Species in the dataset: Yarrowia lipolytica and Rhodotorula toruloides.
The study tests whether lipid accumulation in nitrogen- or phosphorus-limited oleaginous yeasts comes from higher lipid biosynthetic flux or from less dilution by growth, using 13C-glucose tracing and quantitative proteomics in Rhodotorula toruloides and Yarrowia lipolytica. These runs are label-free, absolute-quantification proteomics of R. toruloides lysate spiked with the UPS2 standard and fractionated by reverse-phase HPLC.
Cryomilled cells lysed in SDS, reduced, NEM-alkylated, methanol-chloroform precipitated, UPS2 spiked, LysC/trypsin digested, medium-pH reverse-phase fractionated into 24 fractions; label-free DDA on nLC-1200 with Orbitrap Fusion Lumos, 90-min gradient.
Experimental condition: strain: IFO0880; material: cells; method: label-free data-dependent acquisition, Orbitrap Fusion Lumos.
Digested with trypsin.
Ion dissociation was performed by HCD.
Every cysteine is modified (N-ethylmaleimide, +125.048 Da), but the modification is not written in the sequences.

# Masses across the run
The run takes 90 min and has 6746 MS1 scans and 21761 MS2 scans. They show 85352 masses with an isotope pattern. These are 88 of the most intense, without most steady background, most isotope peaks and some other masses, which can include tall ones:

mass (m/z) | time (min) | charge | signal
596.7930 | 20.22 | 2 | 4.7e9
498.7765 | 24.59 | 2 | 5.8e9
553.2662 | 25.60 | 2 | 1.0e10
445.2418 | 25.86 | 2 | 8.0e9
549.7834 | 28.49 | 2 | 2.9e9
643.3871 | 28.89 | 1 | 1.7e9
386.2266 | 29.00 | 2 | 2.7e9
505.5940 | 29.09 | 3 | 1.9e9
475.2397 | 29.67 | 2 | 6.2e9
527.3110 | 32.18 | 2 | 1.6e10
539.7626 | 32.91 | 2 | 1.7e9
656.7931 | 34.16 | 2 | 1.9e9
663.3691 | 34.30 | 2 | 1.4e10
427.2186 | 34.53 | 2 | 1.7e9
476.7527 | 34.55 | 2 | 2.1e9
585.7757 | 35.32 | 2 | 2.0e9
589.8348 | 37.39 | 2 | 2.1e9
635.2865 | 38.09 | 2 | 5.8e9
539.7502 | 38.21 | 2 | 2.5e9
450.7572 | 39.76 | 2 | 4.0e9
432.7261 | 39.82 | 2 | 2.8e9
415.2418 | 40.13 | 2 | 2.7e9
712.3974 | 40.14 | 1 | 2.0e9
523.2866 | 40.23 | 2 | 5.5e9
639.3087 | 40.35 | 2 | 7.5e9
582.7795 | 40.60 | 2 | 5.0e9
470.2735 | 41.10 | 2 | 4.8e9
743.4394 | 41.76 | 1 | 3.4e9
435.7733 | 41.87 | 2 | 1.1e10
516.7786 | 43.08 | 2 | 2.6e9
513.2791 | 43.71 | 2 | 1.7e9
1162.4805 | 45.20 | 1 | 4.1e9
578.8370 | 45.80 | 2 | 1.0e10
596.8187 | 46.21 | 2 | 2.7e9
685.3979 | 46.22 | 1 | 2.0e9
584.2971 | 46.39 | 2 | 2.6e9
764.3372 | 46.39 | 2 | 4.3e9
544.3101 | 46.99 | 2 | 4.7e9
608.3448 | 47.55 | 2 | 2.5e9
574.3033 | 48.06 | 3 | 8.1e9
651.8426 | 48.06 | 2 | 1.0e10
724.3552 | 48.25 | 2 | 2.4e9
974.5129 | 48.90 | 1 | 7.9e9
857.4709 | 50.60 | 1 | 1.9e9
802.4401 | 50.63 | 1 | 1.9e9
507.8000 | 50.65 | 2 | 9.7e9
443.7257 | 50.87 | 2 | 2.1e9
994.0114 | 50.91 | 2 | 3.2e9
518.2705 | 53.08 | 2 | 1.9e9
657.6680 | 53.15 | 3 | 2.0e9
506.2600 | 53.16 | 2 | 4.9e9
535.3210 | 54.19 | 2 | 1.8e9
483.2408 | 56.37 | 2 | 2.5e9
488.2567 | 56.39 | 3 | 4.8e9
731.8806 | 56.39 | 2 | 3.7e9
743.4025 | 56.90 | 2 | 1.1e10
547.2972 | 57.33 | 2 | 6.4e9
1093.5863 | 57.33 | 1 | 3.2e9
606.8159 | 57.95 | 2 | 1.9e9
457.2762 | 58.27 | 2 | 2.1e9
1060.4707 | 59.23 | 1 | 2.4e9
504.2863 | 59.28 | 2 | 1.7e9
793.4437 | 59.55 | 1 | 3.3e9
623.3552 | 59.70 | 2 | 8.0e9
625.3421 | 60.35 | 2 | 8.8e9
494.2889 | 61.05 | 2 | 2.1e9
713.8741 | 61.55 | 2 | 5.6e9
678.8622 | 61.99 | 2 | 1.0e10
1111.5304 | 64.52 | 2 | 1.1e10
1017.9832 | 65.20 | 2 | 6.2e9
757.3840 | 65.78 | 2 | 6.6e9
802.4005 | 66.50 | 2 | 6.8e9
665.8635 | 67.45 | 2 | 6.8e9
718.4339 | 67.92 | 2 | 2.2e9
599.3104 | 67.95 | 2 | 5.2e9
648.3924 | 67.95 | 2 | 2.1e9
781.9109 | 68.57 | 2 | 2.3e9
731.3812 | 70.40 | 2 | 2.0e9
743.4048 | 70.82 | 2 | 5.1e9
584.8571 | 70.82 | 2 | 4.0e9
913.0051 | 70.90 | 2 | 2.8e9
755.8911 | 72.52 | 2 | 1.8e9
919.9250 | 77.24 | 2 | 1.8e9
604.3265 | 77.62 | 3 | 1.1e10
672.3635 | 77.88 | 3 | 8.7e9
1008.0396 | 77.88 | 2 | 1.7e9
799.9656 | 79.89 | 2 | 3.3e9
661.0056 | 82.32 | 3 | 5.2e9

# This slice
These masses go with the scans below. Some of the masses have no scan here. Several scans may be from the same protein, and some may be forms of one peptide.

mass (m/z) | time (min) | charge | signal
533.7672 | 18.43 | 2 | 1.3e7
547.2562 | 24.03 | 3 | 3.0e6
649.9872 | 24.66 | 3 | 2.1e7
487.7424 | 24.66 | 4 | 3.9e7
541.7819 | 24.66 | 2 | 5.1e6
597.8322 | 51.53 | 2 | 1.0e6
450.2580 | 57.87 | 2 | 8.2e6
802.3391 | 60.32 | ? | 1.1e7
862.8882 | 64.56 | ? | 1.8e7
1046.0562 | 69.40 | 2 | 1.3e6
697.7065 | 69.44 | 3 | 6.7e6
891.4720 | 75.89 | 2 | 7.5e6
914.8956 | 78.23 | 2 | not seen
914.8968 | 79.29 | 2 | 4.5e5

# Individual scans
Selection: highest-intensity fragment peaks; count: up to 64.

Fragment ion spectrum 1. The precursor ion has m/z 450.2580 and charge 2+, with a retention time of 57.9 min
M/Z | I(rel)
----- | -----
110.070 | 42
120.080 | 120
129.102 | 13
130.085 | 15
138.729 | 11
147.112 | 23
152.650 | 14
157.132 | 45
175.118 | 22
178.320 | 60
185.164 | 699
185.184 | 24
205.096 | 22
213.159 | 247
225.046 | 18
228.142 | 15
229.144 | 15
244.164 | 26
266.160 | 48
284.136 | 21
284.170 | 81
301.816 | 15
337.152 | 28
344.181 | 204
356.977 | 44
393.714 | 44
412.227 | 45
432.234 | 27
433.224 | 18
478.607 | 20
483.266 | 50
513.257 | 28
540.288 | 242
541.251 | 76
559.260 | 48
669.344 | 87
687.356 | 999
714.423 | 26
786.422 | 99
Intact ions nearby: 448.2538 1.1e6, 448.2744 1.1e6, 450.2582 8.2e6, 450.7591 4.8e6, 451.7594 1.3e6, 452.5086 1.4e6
Hits: none found

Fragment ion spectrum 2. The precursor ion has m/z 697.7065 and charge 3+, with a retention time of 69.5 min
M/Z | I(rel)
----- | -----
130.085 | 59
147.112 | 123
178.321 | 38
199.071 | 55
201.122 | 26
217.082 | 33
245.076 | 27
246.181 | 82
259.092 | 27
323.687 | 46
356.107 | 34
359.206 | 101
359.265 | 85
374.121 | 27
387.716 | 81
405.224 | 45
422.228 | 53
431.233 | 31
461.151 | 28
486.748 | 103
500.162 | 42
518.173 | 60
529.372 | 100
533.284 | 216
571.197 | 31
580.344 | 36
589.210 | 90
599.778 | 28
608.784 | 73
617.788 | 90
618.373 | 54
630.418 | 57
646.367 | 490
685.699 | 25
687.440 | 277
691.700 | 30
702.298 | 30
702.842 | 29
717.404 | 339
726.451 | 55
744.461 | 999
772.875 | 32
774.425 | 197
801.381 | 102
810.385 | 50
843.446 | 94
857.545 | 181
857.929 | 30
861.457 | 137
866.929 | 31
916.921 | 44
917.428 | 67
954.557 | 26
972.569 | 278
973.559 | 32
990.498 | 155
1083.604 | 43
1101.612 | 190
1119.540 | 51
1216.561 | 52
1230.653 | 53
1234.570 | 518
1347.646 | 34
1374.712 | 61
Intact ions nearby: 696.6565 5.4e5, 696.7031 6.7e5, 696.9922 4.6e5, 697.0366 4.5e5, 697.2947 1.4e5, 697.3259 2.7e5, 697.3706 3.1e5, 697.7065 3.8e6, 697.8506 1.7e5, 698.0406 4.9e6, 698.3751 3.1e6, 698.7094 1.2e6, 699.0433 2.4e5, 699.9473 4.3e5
Hits:
1. HGPLGAIAGSEEDLGGTGLLVK - 99%
Source protein: MINDY deubiquitinase domain-containing protein (AAT19DRAFT_11558, A0A2S9ZVX2)
Ion assignments:
mz,ion
130.09,y1-NH3
147.11,y1
199.07,SE-H2O internal
217.08,SE internal
245.08,ED internal
246.18,y2
259.09,EE internal
323.69,b7++
356.11,EED-H2O internal
359.21,b8++
359.27,y3
374.12,EED internal
387.72,b9++
405.22,b4
422.23,b10-H2O++
431.23,b10++
461.15,SEED internal
486.75,b11-H2O++
529.37,y5
533.28,b6
608.78,b13-H2O++
617.79,b13++
618.37,a7
630.42,y6
646.37,b7
687.44,y7
691.70,precursor-H2O+++
702.84,b15++
717.40,b8
726.45,y8-H2O
744.46,y8
772.88,b17-H2O++
774.43,b9
801.38,b18-H2O++
810.39,b18++
843.45,b10-H2O
857.55,y9
857.93,b19-H2O++
861.46,b10
866.93,b19++
954.56,y10-H2O
972.57,y10
990.50,b11
1083.60,y11-H2O
1101.61,y11
1119.54,b12
1216.56,b13-H2O
1230.65,y12
1234.57,b13
1347.65,b14
1374.71,y14

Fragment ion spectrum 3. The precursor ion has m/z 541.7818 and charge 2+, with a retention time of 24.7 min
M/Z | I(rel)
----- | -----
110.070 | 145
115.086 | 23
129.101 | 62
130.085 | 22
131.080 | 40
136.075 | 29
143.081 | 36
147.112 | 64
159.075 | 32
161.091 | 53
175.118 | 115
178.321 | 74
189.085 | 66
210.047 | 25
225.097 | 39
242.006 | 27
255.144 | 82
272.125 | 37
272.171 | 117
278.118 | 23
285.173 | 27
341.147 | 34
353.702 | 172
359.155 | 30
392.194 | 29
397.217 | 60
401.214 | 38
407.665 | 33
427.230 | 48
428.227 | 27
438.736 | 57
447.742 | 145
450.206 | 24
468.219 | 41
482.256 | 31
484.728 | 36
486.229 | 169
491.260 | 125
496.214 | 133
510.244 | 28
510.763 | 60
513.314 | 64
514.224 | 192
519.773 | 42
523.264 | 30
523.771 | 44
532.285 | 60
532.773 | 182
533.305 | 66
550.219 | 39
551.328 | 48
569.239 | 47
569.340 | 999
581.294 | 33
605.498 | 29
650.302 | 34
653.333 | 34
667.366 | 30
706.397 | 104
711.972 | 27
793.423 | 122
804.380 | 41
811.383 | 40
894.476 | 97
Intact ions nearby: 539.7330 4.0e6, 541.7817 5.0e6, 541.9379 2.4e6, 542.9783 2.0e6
Hits:
1. TSTSHPTVPR - 99%
Source protein: Uncharacterized protein (FGENESH: predicted gene_9.174, A0A0K3CJY0)
Ion assignments:
mz,ion
110.07,imm H
161.09,a2
175.12,y1
189.09,b2
225.10,SH internal
255.14,y2-NH3
272.13,b3-H2O
272.17,y2
285.17,y5++
353.70,y6++
359.16,b4-H2O
397.22,y7++
438.74,y8-H2O++
447.74,y8++
482.26,y9-H2O++
486.23,a5
491.26,y9++
496.21,b5-H2O
514.22,b5
532.77,precursor-H2O++
551.33,y5-H2O
569.34,y5
706.40,y6
793.42,y7
811.38,b8
894.48,y8

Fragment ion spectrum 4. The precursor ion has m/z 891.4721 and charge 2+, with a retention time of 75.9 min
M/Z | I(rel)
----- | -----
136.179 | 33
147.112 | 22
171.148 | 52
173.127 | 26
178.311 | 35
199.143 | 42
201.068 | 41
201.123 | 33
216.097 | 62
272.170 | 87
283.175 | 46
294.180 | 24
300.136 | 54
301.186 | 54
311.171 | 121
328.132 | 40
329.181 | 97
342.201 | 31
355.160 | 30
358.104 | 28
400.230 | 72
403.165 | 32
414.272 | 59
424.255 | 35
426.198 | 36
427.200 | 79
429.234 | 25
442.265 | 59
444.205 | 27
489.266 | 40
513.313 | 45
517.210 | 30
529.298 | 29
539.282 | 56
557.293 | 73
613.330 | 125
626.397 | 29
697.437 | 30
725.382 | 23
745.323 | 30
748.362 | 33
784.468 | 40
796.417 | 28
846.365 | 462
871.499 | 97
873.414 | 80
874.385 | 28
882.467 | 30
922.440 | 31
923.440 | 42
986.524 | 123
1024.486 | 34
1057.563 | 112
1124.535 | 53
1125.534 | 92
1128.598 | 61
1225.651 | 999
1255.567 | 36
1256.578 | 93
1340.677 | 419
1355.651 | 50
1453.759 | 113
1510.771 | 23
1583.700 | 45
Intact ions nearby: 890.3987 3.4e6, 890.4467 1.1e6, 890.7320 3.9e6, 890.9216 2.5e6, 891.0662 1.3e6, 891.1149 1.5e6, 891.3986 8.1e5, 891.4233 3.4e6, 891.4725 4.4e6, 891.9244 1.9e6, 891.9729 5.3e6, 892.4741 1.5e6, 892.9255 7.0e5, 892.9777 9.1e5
Hits:
1. GASLLDPAADSSALLQPR - 99%
Source protein: BY PROTMAP: gi|472581558|gb|EMS19286.1| vacuolar membrane protein [Rhodosporidium toruloides NP11] gi|647403092|emb|CDR49266.1| RHTO0S24e02168g1_1 [Rhodosporidium toruloides] (FGENESH: predicted gene_9.431, A0A0K3CHT6)
Ion assignments:
mz,ion
173.13,SL-CO internal
201.12,SL internal
216.10,b3
272.17,y2
301.19,a4
311.17,b4-H2O
329.18,b4
342.20,LLD internal
355.16,DPAA internal
400.23,y3
414.27,a5
424.26,b5-H2O
429.23,SLLD internal
442.27,b5
513.31,y4
529.30,a6
539.28,b6-H2O
557.29,b6
613.33,y12++
626.40,y5
697.44,y6
725.38,b8
784.47,y7
796.42,b9
871.50,y8
882.47,precursor-H2O++
986.52,y9
1057.56,y10
1128.60,y11
1225.65,y12
1340.68,y13
1453.76,y14
1510.77,b16

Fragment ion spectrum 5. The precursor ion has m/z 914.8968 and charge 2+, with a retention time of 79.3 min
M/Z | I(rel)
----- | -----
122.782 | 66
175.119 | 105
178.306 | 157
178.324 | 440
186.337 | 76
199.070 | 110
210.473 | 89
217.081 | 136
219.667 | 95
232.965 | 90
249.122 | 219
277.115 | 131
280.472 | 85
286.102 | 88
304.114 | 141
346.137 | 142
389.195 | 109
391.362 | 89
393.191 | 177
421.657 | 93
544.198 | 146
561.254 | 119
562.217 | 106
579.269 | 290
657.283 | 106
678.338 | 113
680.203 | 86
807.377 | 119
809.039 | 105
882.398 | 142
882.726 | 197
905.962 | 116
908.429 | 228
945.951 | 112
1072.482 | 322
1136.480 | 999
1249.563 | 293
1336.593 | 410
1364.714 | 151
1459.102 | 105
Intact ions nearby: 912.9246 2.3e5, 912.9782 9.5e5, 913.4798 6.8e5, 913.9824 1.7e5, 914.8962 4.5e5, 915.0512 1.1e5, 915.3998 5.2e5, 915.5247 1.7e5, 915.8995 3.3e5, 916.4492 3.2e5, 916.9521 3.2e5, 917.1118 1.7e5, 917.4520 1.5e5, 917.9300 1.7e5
Hits:
1. EFSESICTEVWAM(ox)R - 99%
Source protein: Elongation factor 3 (RHTO0S_07e00760g, A0A061AZA9)
Ion assignments:
mz,ion
175.12,y1
199.07,SE-H2O internal
217.08,SE internal
249.12,a2
277.12,b2
286.10,SES-H2O internal
304.11,SES internal
346.14,b3-H2O
393.19,y3
561.25,y4-H2O
562.22,b5-H2O
579.27,y4
678.34,y5
807.38,y6
908.43,y7
1072.48,y8-CH4SO
1136.48,y8
1249.56,y9
1336.59,y10

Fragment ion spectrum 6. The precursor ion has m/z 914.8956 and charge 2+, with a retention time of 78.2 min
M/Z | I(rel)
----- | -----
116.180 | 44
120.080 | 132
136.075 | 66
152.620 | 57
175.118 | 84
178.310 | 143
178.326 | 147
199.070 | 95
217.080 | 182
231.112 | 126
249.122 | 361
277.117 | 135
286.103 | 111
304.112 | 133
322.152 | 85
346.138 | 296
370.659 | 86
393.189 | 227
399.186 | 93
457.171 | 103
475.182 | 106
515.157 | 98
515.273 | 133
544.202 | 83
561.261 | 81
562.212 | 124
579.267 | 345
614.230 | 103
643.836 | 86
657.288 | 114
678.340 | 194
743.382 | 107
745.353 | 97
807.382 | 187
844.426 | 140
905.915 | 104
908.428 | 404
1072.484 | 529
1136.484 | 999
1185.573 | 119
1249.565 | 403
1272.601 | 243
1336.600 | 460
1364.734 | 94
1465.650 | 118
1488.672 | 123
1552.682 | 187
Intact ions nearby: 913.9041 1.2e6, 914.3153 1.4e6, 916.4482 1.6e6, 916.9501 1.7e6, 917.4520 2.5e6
The same precursor as scan 5. Shared peaks include that scan's y3, y4, y5, y6, y7, y8, y9 and y10.
Hits:
1. EFSESICTEVWAM(ox)R - 99%
Source protein: Elongation factor 3 (RHTO0S_07e00760g, A0A061AZA9)
Ion assignments:
mz,ion
120.08,imm F
175.12,y1
199.07,SE-H2O internal
217.08,SE internal
249.12,a2
277.12,b2
286.10,SES-H2O internal
304.11,SES internal
322.15,y2
346.14,b3-H2O
393.19,y3
475.18,b4-H2O
515.27,y4-CH4SO
561.26,y4-H2O
562.21,b5-H2O
579.27,y4
678.34,y5
743.38,y6-CH4SO
807.38,y6
844.43,y7-CH4SO
908.43,y7
1072.48,y8-CH4SO
1136.48,y8
1185.57,y9-CH4SO
1249.57,y9
1272.60,y10-CH4SO
1336.60,y10
1465.65,y11
1488.67,y12-CH4SO
1552.68,y12

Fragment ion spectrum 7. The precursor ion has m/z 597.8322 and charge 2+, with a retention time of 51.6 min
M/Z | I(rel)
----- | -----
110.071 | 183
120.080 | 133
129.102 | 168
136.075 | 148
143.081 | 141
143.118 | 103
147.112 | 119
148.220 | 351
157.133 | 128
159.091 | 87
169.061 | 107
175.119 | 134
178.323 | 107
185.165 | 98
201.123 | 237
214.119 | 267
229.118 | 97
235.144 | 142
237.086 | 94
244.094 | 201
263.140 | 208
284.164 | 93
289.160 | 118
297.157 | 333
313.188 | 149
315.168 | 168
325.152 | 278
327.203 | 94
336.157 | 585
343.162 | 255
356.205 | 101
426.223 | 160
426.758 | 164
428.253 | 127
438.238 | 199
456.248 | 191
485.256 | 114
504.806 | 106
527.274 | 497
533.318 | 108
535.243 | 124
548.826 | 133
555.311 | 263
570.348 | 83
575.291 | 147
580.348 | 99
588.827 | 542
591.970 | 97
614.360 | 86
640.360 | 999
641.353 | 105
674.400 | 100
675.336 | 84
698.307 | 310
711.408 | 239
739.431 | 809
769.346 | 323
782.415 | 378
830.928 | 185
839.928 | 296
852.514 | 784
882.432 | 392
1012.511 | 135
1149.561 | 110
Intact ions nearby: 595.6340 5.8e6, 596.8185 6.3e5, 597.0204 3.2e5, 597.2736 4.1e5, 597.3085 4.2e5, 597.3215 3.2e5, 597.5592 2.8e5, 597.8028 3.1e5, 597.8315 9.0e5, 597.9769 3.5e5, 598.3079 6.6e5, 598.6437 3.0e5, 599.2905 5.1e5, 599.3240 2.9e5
Hits:
1. EGGVLVITHNR - 99%
Source protein: Elongation factor 3 (RHTO0S_07e00760g, A0A061AZA9)
Ion assignments:
mz,ion
110.07,imm H
169.06,b2-H2O
175.12,y1
214.12,GGV internal
244.09,b3
289.16,y2
315.17,a4
325.15,b4-H2O
327.20,GGVL internal
343.16,b4
426.22,y3
426.76,y7++
428.25,a5
438.24,b5-H2O
456.25,b5
504.81,y9++
527.27,y4
533.32,y10++
555.31,b6
588.83,precursor-H2O++
640.36,y5
739.43,y6
852.51,y7

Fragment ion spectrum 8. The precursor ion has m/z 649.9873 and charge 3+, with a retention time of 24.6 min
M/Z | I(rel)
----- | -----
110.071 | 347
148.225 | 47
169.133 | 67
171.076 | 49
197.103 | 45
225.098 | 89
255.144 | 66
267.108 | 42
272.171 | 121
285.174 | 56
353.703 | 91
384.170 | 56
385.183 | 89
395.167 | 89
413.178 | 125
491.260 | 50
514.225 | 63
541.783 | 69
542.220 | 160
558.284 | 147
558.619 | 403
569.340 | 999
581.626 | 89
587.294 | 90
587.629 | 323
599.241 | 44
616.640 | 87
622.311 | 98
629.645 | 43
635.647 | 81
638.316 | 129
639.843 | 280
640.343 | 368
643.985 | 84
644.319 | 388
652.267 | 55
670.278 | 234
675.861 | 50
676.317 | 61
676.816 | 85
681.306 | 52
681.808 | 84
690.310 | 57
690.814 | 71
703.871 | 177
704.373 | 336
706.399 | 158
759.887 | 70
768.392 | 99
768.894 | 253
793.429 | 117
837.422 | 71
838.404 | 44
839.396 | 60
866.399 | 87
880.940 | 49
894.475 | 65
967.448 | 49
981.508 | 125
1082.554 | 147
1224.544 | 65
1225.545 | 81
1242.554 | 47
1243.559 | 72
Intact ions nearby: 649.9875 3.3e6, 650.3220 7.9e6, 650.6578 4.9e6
Compared with scan 3, this peptide measures about 865.39 Da heavier. The two peak together, so the shorter may have broken off the longer in the ion source. Recurring here: that scan's y2, y5, y5++, y6, y6++, y7, y8 and y9++.
Hits:
1. TSSHEGAPVTSTSHPTVPR - 99%
Source protein: Uncharacterized protein (FGENESH: predicted gene_9.174, A0A0K3CJY0)
Ion assignments:
mz,ion
110.07,imm H
171.08,b2-H2O
197.10,SH-CO internal
225.10,SH internal
255.14,y2-NH3
267.11,HE internal
272.17,y2
285.17,y5++
353.70,y6++
384.17,b8++
385.18,a4
395.17,b4-H2O
413.18,b4
491.26,y9++
514.23,a5
541.78,y10++
542.22,b5
558.28,y16+++
569.34,y5
587.29,y17+++
599.24,b6
639.84,y12++
640.34,y12++ 13C
643.99,precursor-H2O+++
652.27,b7-H2O
670.28,b7
681.31,b14-H2O++
681.81,b14-H2O++ 13C
690.31,b14++
690.81,b14++ 13C
703.87,y14++
706.40,y6
759.89,y15-NH3++
768.39,y15++
793.43,y7
838.40,a9
866.40,b9
894.48,y8
967.45,b10
981.51,y9
1082.55,y10
1224.54,b13-H2O
1225.55,b13-H2O 13C
1242.55,b13
1243.56,b13 13C

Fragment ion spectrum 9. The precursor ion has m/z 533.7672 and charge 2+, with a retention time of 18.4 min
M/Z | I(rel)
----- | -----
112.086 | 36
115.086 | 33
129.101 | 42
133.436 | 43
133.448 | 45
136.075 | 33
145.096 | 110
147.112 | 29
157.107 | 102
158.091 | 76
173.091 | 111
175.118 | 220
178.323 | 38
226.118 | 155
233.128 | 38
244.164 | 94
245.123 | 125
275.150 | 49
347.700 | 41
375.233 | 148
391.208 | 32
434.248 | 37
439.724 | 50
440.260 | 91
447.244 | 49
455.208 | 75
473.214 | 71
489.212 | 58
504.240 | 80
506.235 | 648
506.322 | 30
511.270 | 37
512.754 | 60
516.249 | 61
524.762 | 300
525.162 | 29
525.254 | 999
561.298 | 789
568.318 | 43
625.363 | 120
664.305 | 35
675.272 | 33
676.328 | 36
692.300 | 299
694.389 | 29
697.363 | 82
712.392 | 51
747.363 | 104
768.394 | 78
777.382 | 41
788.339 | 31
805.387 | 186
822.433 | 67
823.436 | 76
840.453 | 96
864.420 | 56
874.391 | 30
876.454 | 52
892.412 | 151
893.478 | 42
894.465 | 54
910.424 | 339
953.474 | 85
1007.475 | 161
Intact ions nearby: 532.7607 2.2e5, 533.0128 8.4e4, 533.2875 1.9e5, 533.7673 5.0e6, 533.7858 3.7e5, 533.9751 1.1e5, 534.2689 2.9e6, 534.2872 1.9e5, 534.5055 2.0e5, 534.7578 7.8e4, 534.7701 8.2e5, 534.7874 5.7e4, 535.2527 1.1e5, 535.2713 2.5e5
Hits:
1. RYADGELSR - 99%
Source protein: phenylalanine--tRNA ligase (Rt10032_c01g0063, A0A511K7R0)
Ion assignments:
mz,ion
112.09,imm R-NH3
136.08,imm Y
157.11,y1-H2O
158.09,y1-NH3
175.12,y1
245.12,y2-NH3
375.23,y3
391.21,b3
489.21,b4-NH3
506.24,b4
524.76,precursor-H2O++
525.25,precursor-NH3++
561.30,y5
664.31,a6
675.27,b6-NH3
676.33,y6
692.30,b6
747.36,y7
805.39,b7
864.42,a8
892.41,b8
910.42,y8
Apparently also in the isolation window: IGQAEQPAPR, charge 2, m/z 533.79; its peaks: y4 440.26, y5 568.32, y6 697.36, y7 768.39, y9 953.47

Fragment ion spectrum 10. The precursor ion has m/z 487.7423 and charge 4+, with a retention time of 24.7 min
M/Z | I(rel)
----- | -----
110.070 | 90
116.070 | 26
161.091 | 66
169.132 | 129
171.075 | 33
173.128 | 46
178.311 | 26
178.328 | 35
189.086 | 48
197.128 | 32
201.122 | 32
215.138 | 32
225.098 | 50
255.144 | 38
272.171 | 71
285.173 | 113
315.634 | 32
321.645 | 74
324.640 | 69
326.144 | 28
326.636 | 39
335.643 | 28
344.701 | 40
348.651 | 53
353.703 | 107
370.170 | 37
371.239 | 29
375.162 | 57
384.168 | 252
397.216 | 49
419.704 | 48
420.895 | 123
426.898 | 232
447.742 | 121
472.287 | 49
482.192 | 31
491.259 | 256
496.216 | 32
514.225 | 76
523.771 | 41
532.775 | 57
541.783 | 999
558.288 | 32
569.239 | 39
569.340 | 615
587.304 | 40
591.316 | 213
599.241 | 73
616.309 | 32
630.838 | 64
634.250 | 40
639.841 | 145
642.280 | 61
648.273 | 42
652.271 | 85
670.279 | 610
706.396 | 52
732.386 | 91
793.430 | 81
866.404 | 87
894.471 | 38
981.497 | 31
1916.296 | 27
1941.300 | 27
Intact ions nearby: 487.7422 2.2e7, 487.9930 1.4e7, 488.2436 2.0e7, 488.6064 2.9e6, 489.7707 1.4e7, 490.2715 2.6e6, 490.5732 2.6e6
The same neutral mass as scan 8, at another charge and at about the same time. Recurring here: scan 8's y6, y6++, y7, y8, y9++, y10++, y12++ and y16+++.
Hits:
1. TSSHEGAPVTSTSHPTVPR - 99%
Source protein: Uncharacterized protein (FGENESH: predicted gene_9.174, A0A0K3CJY0)
Ion assignments:
mz,ion
110.07,imm H
161.09,a2
169.13,PV-CO internal
171.08,b2-H2O
173.13,VT-CO internal
189.09,b2
197.13,PV internal
201.12,VT internal
225.10,SH internal
255.14,y2-NH3
272.17,y2
285.17,y5++
326.14,TSH internal
326.64,b7-H2O++
335.64,b7++
344.70,y6-H2O++
353.70,y6++
371.24,y3
375.16,b8-H2O++
384.17,b8++
397.22,y7++
426.90,y12+++
447.74,y8++
472.29,y4
491.26,y9++
532.78,y10-H2O++
541.78,y10++
558.29,y16+++
569.34,y5
591.32,y11++
599.24,b6
616.31,y18+++
630.84,y12-H2O++
639.84,y12++
642.28,a7
652.27,b7-H2O
670.28,b7
706.40,y6
793.43,y7
866.40,b9
894.47,y8

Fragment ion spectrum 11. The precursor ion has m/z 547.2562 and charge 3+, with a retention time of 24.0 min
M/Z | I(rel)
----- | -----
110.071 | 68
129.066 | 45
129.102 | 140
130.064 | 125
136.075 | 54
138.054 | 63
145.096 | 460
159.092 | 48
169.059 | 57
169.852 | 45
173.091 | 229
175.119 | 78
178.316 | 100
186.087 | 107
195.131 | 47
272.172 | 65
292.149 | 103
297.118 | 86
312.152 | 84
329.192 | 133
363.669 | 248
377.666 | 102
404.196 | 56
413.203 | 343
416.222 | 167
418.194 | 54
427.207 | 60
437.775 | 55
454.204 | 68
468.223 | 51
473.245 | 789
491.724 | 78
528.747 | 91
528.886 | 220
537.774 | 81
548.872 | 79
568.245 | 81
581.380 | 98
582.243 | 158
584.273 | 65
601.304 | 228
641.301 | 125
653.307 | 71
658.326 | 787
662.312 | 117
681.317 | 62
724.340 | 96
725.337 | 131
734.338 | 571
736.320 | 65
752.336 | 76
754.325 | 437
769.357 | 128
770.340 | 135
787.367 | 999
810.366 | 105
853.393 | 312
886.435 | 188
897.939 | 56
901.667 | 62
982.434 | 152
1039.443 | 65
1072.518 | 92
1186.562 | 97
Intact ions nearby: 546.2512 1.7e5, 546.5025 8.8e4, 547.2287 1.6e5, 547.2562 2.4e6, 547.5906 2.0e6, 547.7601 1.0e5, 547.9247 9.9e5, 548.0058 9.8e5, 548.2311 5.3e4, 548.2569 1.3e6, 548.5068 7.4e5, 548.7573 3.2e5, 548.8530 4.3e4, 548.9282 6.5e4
Hits:
1. TASGHNWVEGQGSGPR - 99%
Source protein: Elongation factor 3 (RHTO0S_07e00760g, A0A061AZA9)
Ion assignments:
mz,ion
110.07,imm H
145.10,a2
159.09,imm W
173.09,b2
175.12,y1
186.09,GQ internal
272.17,y2
292.15,y6-H2O++
329.19,y3
377.67,b7++
416.22,y4
418.19,b8-H2O++
454.20,b5
473.25,y5
491.72,b9++
568.25,b6
601.30,y6
641.30,y7-NH3
653.31,y12-H2O++
658.33,y7
662.31,y12++
725.34,y14-H2O++
734.34,y14++
736.32,b7-H2O
754.33,b7
769.36,y8-H2O
770.34,y8-NH3
787.37,y8
853.39,b8
886.44,y9
982.43,b9
1072.52,y10
1186.56,y11

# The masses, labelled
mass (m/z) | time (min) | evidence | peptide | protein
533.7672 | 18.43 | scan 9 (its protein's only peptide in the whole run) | RYADGELSR | phenylalanine--tRNA ligase (A0A511K7R0) (rests on one peptide)
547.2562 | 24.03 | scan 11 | TASGHNWVEGQGSGPR | Elongation factor 3 (A0A061AZA9)
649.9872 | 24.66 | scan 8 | TSSHEGAPVTSTSHPTVPR | Uncharacterized protein (A0A0K3CJY0)
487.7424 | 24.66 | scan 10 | TSSHEGAPVTSTSHPTVPR | Uncharacterized protein (A0A0K3CJY0)
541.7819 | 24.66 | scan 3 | TSTSHPTVPR | Uncharacterized protein (A0A0K3CJY0)
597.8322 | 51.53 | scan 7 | EGGVLVITHNR | Elongation factor 3 (A0A061AZA9)
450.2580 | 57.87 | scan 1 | unassigned | -
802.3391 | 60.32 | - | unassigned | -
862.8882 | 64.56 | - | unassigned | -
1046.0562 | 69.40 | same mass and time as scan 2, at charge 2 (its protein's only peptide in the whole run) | HGPLGAIAGSEEDLGGTGLLVK | MINDY deubiquitinase domain-containing protein (A0A2S9ZVX2) (rests on one peptide)
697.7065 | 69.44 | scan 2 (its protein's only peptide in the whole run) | HGPLGAIAGSEEDLGGTGLLVK | MINDY deubiquitinase domain-containing protein (A0A2S9ZVX2) (rests on one peptide)
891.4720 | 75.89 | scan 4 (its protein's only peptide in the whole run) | GASLLDPAADSSALLQPR | BY PROTMAP: gi|472581558|gb|EMS19286.1| vacuolar membrane protein [Rhodosporidium toruloides NP11] gi|647403092|emb|CDR49266.1| RHTO0S24e02168g1_1 [Rhodosporidium toruloides] (A0A0K3CHT6) (rests on one peptide)
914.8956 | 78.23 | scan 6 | EFSESICTEVWAM(ox)R | Elongation factor 3 (A0A061AZA9)
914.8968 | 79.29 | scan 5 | EFSESICTEVWAM(ox)R | Elongation factor 3 (A0A061AZA9)

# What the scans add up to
- Scans 3, 8 and 10: 2 peptides of Uncharacterized protein (FGENESH: predicted gene_9.174, A0A0K3CJY0). These scans cover residues 53-71 of its 136 residues.
- Scans 5, 6, 7 and 11: 3 peptides of Elongation factor 3 (RHTO0S_07e00760g, A0A061AZA9). These scans cover residues 973-997 and 1002-1017 of its 1073 residues.